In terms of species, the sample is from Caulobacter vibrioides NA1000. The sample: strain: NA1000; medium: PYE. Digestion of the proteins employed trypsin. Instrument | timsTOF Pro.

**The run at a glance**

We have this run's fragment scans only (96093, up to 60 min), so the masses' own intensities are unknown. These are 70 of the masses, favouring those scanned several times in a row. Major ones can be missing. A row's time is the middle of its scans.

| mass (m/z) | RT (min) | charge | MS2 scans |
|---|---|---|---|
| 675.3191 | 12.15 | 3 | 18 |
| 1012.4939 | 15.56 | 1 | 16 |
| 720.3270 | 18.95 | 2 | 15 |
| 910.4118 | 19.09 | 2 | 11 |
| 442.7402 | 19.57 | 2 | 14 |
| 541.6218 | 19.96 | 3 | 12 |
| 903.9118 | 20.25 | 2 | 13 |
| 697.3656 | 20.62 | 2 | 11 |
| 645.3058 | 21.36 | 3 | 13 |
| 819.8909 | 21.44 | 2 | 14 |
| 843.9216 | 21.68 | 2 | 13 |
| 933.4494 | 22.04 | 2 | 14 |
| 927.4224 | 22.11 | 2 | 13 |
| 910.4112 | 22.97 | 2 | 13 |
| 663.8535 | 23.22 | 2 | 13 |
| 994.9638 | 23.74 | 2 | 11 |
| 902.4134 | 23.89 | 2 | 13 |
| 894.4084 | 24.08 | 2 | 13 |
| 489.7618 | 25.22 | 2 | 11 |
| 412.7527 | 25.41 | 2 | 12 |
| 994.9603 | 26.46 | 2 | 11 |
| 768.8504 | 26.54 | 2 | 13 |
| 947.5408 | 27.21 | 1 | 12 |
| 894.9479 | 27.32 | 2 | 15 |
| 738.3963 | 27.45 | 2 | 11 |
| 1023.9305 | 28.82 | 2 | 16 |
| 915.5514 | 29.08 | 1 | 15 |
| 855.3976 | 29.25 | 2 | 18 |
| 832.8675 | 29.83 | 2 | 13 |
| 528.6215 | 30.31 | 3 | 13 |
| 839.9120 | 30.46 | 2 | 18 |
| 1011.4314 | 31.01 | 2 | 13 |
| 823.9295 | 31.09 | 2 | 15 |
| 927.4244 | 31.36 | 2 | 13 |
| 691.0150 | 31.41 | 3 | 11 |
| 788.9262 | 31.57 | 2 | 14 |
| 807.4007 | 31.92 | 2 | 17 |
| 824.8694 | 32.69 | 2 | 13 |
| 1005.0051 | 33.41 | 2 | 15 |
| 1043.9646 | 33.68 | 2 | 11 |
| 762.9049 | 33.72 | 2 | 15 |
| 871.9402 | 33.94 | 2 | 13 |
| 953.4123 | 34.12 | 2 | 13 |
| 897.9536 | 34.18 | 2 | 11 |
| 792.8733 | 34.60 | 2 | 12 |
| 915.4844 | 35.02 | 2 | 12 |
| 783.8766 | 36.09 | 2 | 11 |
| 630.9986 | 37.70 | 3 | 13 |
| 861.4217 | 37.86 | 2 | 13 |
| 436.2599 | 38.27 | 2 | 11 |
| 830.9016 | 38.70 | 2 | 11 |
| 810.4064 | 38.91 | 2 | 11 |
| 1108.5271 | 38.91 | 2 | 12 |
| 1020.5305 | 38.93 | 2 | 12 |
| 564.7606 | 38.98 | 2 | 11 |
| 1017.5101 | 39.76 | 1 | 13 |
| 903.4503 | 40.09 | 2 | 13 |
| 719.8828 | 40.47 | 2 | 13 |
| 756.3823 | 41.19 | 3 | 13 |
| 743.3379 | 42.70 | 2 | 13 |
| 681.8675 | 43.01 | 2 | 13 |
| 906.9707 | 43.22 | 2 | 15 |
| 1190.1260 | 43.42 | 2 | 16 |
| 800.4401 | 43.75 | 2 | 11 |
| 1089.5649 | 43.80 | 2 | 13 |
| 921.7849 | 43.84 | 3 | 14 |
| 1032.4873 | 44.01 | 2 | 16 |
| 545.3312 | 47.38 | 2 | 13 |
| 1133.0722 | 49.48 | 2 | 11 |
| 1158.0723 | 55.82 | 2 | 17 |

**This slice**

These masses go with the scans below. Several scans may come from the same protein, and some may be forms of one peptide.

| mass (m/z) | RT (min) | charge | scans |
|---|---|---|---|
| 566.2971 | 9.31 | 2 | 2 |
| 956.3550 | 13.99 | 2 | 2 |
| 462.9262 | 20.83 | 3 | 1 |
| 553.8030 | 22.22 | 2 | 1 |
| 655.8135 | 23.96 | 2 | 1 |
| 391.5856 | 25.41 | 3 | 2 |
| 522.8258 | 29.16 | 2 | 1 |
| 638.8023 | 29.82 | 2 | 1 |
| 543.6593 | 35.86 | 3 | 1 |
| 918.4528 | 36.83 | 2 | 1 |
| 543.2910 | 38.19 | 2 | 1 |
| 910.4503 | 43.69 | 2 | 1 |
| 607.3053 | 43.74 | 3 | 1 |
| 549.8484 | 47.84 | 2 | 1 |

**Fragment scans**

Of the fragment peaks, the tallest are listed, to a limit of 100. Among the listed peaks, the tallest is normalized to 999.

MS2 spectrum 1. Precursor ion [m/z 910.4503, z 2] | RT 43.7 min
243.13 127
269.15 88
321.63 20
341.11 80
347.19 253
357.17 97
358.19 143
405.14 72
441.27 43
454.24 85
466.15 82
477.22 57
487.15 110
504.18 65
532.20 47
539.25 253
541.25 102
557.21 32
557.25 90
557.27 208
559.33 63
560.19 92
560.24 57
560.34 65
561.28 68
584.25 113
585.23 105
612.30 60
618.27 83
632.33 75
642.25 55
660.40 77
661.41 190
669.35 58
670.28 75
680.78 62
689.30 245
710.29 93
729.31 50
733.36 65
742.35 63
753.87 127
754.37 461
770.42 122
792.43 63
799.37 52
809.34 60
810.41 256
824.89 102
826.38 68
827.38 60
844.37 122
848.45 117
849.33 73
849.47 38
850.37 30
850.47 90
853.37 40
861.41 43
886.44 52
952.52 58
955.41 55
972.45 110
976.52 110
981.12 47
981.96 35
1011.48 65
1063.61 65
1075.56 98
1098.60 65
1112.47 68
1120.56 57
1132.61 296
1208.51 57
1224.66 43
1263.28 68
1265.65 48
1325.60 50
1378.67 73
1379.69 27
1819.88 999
What it could be:
  EALQDMGVQGMTVLEAK - firm
From: Nitrogen regulatory protein P-II (glnB, A0A0H3C8U4)
Assigned peaks: 347.19: y3, 539.25: b5-H2O, 557.25: b5, 559.33: y5, 632.33: y12^2, 660.40: y6, 670.28: b6-H2O, 753.87: y14^2, 810.41: y15^2, 826.38: b8-H2O, 827.38: b8-NH3, 844.37: b8, 848.45: y8, 955.41: b9-NH3, 972.45: b9, 976.52: y9, 1075.56: y10, 1132.61: y11, 1378.67: y13, 1819.88: prec

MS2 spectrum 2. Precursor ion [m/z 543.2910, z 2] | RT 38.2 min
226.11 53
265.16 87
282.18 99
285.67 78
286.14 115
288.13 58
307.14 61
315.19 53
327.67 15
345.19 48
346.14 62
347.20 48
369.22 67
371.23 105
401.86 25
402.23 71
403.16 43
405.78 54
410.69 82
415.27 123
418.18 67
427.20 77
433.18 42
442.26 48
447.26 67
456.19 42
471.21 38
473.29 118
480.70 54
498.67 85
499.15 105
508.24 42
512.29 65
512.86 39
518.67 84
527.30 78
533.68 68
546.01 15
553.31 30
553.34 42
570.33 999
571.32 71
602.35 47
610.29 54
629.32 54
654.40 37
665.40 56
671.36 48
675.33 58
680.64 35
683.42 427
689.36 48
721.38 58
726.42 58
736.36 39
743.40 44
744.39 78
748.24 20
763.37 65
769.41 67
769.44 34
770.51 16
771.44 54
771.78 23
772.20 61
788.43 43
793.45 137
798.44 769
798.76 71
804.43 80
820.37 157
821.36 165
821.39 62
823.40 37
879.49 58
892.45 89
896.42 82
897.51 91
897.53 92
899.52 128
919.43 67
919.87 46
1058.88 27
What it could be:
  GMVDLPQLGR - firm
From: UDP-3-O-acylglucosamine N-acyltransferase (lpxD, B8GWR3)
Assigned peaks: 285.67: y5^2, 288.13: b3, 346.14: int MVD, 403.16: b4, 473.29: y4, 553.31: y5-NH3, 570.33: y5, 683.42: y6, 798.44: y7, 879.49: y8-H2O, 897.51: y8

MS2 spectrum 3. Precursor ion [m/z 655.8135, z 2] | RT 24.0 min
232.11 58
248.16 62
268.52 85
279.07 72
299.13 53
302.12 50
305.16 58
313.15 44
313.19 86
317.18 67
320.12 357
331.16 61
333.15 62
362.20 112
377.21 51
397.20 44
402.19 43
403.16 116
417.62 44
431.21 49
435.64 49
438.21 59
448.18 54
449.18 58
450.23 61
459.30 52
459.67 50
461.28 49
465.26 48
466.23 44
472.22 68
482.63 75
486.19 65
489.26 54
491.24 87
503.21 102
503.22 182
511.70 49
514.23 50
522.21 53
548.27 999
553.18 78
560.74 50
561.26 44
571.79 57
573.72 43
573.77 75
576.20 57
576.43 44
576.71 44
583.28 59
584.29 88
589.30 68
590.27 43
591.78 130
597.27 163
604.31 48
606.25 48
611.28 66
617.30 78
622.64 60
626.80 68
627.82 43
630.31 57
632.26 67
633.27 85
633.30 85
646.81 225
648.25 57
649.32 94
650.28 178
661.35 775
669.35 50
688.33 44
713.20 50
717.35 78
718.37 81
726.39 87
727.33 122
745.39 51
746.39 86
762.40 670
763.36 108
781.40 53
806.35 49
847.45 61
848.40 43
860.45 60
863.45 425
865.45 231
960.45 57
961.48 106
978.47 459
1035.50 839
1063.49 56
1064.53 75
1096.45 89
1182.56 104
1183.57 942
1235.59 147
What it could be:
  GAFGDTTIGENTK - firm
From: UDP-3-O-acylglucosamine N-acyltransferase (lpxD, B8GWR3)
Assigned peaks: 248.16: y2, 320.12: int FGD, 333.15: b4, 362.20: y3, 431.21: int DTTI, 448.18: b5, 491.24: y4, 548.27: y5, 591.78: y11^2, 632.26: b7-H2O, 646.81: prec-H2O^2, 650.28: b7, 661.35: y6, 762.40: y7, 763.36: b8, 863.45: y8, 960.45: y9-H2O, 978.47: y9, 1035.50: y10, 1063.49: b11, 1182.56: y11, 1235.59: y12-H2O

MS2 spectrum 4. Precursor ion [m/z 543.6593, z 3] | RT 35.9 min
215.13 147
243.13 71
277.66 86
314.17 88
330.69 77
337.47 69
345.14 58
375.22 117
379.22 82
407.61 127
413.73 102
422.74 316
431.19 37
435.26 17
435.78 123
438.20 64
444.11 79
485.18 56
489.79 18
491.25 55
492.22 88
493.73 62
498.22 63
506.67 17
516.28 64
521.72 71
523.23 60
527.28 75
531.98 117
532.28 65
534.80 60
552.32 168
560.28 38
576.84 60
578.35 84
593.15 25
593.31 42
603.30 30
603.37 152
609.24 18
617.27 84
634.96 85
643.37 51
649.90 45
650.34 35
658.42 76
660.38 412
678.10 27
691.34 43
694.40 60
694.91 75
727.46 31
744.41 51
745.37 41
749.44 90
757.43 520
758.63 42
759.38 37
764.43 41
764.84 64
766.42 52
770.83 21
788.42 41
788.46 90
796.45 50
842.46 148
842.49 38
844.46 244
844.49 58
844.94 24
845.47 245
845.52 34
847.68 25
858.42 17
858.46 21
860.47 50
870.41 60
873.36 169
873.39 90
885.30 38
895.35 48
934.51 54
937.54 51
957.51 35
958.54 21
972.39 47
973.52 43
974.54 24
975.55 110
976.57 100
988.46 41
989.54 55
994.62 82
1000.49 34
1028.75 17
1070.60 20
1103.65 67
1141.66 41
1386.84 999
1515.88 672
What it could be:
  IEAVIKPFKLDEVK - good
From: Nitrogen regulatory protein P-II (glnB, A0A0H3C8U4)
Assigned peaks: 215.13: a2, 243.13: b2, 314.17: b3, 375.22: y3, 552.32: y9^2, 749.44: y13-H2O^2, 860.47: y7-H2O, 958.54: y8-NH3, 975.55: y8, 1103.65: y9, 1386.84: y12, 1515.88: y13

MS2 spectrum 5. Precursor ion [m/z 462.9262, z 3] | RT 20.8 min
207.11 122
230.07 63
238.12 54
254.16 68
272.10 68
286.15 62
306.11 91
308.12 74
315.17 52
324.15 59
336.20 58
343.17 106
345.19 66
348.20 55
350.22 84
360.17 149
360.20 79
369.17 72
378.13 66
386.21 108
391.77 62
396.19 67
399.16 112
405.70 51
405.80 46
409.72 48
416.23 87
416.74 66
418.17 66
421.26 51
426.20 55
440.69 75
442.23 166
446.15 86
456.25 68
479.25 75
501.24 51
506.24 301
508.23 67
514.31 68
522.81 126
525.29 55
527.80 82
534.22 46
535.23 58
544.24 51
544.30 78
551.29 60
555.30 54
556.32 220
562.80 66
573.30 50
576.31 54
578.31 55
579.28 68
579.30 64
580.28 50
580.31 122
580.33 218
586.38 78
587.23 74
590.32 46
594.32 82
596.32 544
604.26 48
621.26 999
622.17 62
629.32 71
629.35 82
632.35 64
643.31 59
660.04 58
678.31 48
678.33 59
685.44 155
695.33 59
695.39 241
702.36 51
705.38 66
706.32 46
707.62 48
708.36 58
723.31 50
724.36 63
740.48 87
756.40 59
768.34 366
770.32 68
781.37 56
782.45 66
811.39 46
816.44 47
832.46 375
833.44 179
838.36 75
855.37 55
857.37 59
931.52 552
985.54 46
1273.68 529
What it could be:
  IDNLVHVAHNVR - firm
From: UDP-3-O-acylglucosamine N-acyltransferase (lpxD, B8GWR3)
Assigned peaks: 315.17: a3, 343.17: b3, 348.20: y6^2, 350.22: int LVH, 416.74: y7^2, 442.23: int DNLV, 456.25: b4, 522.81: y9^2, 525.29: y4, 555.30: b5, 579.30: y5-NH3, 596.32: y5, 695.39: y6, 832.46: y7, 931.52: y8, 1273.68: y11

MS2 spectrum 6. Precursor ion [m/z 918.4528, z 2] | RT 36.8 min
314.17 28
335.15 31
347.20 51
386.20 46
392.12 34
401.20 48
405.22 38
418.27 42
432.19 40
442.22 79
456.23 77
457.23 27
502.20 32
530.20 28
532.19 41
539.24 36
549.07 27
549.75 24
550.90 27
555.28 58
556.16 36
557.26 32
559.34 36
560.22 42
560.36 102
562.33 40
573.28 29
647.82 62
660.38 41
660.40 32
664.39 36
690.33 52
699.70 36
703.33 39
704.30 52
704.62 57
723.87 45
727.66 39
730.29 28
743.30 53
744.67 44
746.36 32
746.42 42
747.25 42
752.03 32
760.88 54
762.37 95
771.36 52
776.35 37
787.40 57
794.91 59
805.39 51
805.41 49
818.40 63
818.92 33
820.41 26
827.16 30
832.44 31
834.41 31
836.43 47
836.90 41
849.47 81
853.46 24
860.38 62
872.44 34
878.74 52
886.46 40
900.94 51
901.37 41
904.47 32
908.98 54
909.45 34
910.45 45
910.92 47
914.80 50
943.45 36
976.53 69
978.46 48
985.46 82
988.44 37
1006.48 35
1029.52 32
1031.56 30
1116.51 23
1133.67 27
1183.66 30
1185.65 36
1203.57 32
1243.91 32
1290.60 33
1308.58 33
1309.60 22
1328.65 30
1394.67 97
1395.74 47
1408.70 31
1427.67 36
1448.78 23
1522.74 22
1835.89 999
Compared with scan 1, this peptide measures about 16.01 Da heavier. Recurring here: scan 1's b5, y3, y5, y6 and y9. Shifted by that mass, divided by the ion's charge: that scan's b8 to 860.38, b9 to 988.44, y13 to 1394.67, y15^2 to 818.40.
What it could be:
  EALQDM[+15.9949]GVQGMTVLEAK - good
From: Nitrogen regulatory protein P-II (glnB, A0A0H3C8U4)
Assigned peaks: 314.17: b3, 347.20: y3, 442.22: b4, 539.24: b5-H2O, 557.26: b5, 559.34: y5, 660.40: y6, 704.30: b6, 743.30: b7-H2O, 818.40: y15^2, 860.38: b8, 909.45: prec-H2O^2, 976.53: y9, 988.44: b9, 1394.67: y13, 1522.74: y14, 1835.89: prec

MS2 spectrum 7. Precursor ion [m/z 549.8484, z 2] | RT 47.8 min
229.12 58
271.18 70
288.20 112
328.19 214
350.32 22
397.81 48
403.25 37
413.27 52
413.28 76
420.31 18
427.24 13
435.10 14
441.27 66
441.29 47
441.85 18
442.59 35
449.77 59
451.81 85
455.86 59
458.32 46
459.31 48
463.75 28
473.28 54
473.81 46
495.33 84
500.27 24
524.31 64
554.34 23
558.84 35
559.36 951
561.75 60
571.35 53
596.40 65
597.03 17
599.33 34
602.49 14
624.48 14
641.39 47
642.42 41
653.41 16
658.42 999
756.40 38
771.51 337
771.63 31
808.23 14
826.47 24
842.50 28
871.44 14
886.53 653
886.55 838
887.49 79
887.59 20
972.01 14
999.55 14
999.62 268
What it could be:
  VLDIVTAVIR - firm
From: NUDIX hydrolase (B7Z12_10605, A0A258D5B9)
Assigned peaks: 229.12: int LD, 271.18: y2-NH3, 288.20: y2, 328.19: b3, 441.27: b4, 559.36: y5, 641.39: b6, 658.42: y6, 771.51: y7, 886.53: y8, 999.62: y9

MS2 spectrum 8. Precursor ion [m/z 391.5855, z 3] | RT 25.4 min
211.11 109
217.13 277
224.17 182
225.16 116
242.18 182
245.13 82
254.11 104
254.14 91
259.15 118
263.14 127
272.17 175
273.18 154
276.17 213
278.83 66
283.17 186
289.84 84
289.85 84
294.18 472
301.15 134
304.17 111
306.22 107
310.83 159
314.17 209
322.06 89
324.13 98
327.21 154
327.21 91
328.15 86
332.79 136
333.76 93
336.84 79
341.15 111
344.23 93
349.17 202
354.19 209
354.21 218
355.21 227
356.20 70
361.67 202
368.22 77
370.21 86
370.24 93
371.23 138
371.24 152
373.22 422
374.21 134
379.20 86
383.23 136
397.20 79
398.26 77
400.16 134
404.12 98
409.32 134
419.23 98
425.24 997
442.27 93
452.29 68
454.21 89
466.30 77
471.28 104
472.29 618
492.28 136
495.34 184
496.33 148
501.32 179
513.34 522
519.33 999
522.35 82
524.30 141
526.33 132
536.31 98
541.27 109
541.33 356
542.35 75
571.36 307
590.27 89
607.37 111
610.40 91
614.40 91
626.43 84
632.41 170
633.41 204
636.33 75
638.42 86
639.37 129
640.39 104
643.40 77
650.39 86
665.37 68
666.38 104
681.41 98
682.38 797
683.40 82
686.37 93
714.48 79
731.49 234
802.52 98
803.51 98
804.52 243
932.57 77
What it could be:
  KIEAVIKPFK - firm
From: Nitrogen regulatory protein P-II (glnB, A0A0H3C8U4)
Assigned peaks: 224.17: b2-H2O, 225.16: b2-NH3, 242.18: b2, 276.17: y2-H2O, 294.18: y2, 314.17: int IEA, 371.23: b3, 373.22: y3-H2O, 374.21: y3-NH3, 425.24: b4-NH3, 442.27: b4, 501.32: y4-H2O, 513.34: a5, 519.33: y4, 524.30: b5-NH3, 541.33: b5, 632.41: y5, 802.52: y7

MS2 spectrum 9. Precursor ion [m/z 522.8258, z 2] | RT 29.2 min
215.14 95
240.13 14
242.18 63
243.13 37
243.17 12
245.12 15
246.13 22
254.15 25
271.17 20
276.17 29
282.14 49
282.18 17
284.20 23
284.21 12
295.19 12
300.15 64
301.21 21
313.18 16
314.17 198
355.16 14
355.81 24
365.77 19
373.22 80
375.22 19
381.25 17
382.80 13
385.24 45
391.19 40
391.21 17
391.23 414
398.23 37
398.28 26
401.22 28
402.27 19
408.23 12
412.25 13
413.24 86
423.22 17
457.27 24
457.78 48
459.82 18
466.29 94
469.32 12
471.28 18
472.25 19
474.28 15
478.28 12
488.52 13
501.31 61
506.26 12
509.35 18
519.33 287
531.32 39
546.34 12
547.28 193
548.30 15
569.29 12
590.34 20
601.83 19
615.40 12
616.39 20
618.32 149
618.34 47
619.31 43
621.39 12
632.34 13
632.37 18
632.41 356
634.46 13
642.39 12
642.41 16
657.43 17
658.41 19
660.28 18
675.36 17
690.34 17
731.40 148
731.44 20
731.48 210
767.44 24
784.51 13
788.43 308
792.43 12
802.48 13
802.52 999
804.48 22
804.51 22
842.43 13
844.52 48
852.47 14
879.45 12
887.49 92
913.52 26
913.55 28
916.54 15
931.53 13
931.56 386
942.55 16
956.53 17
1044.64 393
Compared with scan 8, the neutral mass is about 128.10 Da lighter. The peaks in common include that scan's y4, y5 and y7. Shifted by that mass: that scan's b3 to 243.13 (b2 here), b4 to 314.17 (b3 here), b5 to 413.24 (b4 here).
What it could be:
  IEAVIKPFK - firm
From: Nitrogen regulatory protein P-II (glnB, A0A0H3C8U4)
Assigned peaks: 215.14: a2, 243.13: b2, 276.17: y2-H2O, 282.14: int EAV-H2O, 284.20: int AVI, 300.15: int EAV, 314.17: b3, 391.23: y3, 413.24: b4, 457.27: y8-H2O^2, 466.29: y8^2, 501.31: y4-H2O, 519.33: y4, 632.41: y5, 731.48: y6, 802.52: y7, 913.55: y8-H2O, 931.56: y8, 1044.64: prec
Probable co-eluting peptide: GVVGLAGVDTR (2+, m/z 522.29): 391.19: y3, 547.28: y5, 618.32: y6, 731.40: y7, 788.43: y8, 887.49: y9

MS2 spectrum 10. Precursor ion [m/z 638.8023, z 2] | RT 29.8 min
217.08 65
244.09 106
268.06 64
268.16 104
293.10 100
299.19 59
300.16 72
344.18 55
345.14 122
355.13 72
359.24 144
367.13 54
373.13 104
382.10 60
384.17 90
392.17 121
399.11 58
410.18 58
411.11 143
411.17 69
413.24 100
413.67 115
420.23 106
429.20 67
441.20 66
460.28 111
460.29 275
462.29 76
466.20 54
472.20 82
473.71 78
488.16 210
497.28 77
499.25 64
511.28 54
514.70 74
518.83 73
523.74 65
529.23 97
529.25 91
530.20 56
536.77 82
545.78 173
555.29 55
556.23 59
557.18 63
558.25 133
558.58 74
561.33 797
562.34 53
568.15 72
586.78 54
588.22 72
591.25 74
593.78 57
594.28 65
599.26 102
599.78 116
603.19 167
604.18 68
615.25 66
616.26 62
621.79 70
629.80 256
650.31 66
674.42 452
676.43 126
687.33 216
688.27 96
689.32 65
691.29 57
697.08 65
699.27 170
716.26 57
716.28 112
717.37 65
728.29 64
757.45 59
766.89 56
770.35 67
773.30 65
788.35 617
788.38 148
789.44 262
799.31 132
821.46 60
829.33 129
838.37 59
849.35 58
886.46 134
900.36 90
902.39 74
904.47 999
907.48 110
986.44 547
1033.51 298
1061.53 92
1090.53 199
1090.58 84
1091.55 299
What it could be:
  DAGEDDLTTLAR - firm
From: NUDIX hydrolase (B7Z12_10605, A0A258D5B9)
Assigned peaks: 244.09: b3, 355.13: b4-H2O, 359.24: y3, 460.29: y4, 488.16: b5, 536.77: y10-H2O^2, 561.33: y5, 629.80: prec-H2O^2, 674.42: y6, 789.44: y7, 799.31: b8-H2O, 886.46: y8-H2O, 900.36: b9-H2O, 904.47: y8, 1033.51: y9, 1090.53: y10

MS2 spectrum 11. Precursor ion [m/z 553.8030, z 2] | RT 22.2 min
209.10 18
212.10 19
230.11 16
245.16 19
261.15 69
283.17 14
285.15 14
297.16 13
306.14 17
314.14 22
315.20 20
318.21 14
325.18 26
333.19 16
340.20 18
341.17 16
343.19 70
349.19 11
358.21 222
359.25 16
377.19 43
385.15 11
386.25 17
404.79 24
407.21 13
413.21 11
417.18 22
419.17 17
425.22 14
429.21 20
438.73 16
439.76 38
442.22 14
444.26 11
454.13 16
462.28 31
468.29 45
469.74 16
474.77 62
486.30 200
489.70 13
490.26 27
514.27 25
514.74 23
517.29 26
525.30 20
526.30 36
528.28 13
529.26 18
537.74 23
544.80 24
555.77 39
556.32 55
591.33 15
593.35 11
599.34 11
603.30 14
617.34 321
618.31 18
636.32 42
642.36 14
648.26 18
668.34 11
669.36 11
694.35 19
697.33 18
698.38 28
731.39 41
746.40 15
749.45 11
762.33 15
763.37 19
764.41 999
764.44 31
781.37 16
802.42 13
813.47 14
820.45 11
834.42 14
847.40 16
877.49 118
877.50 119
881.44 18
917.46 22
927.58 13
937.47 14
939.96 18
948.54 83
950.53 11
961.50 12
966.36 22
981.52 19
What it could be:
  GTAIFMKPGGK - firm
From: NUDIX hydrolase (B7Z12_10605, A0A258D5B9)
Assigned peaks: 212.10: b3-H2O, 230.11: b3, 261.15: y3, 283.17: int KPG, 315.20: a4, 325.18: b4-H2O, 340.20: y4-H2O, 343.19: b4, 358.21: y4, 407.21: int FMK, 474.77: y9^2, 486.30: y5, 490.26: b5, 525.30: y10^2, 544.80: prec-H2O^2, 603.30: b6-H2O, 617.34: y6, 731.39: b7-H2O, 764.41: y7, 877.49: y8, 948.54: y9

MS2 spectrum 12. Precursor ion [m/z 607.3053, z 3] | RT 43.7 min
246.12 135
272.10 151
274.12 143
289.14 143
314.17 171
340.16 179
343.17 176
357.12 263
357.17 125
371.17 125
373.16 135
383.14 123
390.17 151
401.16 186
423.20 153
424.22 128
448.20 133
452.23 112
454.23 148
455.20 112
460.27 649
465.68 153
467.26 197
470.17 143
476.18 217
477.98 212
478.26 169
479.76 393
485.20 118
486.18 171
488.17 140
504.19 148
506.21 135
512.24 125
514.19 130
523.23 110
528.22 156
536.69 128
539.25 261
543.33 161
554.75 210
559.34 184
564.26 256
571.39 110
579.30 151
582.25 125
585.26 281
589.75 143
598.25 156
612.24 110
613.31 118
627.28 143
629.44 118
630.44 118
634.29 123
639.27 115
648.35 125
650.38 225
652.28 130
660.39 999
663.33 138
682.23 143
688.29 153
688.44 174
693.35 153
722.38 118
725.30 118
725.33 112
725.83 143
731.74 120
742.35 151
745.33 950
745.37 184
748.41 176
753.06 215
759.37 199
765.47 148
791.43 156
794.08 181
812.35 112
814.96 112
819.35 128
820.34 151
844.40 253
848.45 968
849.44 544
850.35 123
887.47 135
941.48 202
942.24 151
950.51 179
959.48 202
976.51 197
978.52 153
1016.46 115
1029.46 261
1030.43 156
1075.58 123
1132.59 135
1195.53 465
The same neutral mass as scan 1, at another charge and at about the same time. The peaks in common include scan 1's y5, y6, y8, y9, y10 and y11.
What it could be:
  EALQDMGVQGMTVLEAK - firm
From: Nitrogen regulatory protein P-II (glnB, A0A0H3C8U4)
Assigned peaks: 314.17: b3, 357.17: int LQD, 424.22: b4-H2O, 460.27: y4, 479.76: y9-H2O^2, 539.25: b5-H2O, 559.34: y5, 660.39: y6, 688.29: b6, 745.33: b7, 745.37: y14-NH3^2, 791.43: y7, 844.40: b8, 848.45: y8, 959.48: y9-NH3, 976.51: y9, 1029.46: b10, 1075.58: y10, 1132.59: y11

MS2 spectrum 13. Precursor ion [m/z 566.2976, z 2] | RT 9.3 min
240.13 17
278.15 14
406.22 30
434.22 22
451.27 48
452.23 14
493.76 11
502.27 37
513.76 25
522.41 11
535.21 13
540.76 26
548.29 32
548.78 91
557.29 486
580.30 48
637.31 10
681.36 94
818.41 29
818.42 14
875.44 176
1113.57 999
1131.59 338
What it could be:
  QKGHTELYR - firm
From: Nitrogen regulatory protein P-II (glnB, A0A0H3C8U4)
Assigned peaks: 240.13: b2-NH3, 451.27: y3, 493.76: y8-NH3^2, 502.27: y8^2, 557.29: prec-H2O^2, 580.30: y4, 681.36: y5, 818.41: y6, 875.44: y7, 1131.59: prec

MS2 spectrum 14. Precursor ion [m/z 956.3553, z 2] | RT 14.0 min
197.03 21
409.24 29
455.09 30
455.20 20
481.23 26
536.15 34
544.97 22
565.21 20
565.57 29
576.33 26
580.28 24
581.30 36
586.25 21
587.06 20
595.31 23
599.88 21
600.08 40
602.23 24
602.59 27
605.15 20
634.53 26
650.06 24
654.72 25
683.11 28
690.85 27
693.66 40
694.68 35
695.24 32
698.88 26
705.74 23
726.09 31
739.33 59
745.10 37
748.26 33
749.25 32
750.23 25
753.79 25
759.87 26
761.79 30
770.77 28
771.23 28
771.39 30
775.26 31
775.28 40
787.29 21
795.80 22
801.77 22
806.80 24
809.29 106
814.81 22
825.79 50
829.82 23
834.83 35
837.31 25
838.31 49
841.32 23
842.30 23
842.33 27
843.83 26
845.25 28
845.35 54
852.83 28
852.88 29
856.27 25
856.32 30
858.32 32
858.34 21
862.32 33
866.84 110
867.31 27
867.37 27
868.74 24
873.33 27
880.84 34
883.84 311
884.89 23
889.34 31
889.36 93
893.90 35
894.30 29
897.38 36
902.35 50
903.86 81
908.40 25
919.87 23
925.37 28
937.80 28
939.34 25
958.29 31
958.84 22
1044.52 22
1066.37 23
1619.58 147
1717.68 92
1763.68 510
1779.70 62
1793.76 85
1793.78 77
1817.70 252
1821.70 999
What it could be: no peptide assigned

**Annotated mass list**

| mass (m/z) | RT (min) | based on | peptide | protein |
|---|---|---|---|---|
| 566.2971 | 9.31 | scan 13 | QKGHTELYR | glnB |
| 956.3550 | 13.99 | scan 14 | no label | - |
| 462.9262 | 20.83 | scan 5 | IDNLVHVAHNVR | lpxD |
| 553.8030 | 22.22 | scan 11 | GTAIFMKPGGK | NUDIX hydrolase (A0A258D5B9) |
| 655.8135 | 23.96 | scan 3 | GAFGDTTIGENTK | lpxD |
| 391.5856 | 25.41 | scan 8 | KIEAVIKPFK | glnB |
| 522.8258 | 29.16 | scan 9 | IEAVIKPFK | glnB |
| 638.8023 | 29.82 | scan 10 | DAGEDDLTTLAR | NUDIX hydrolase (A0A258D5B9) |
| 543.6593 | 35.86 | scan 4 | IEAVIKPFKLDEVK | glnB |
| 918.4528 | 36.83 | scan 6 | EALQDM[+15.9949]GVQGMTVLEAK | glnB |
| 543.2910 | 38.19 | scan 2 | GMVDLPQLGR | lpxD |
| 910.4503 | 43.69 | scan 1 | EALQDMGVQGMTVLEAK | glnB |
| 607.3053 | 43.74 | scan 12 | EALQDMGVQGMTVLEAK | glnB |
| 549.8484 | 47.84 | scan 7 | VLDIVTAVIR | NUDIX hydrolase (A0A258D5B9) |

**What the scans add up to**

- Scans 1, 4, 6, 8, 9, 12 and 13: 5 peptides of Nitrogen regulatory protein P-II (glnB, A0A0H3C8U4). These scans cover residues 3-34 and 39-47 of its 112 residues.
- Scans 2, 3 and 5: 3 peptides of UDP-3-O-acylglucosamine N-acyltransferase (lpxD, B8GWR3). These scans cover residues 200-209 and 227-251 of its 339 residues.
- Scans 7, 10 and 11: 3 peptides of NUDIX hydrolase (B7Z12_10605, A0A258D5B9). These scans cover residues 4-13, 26-36 and 38-49 of its 131 residues.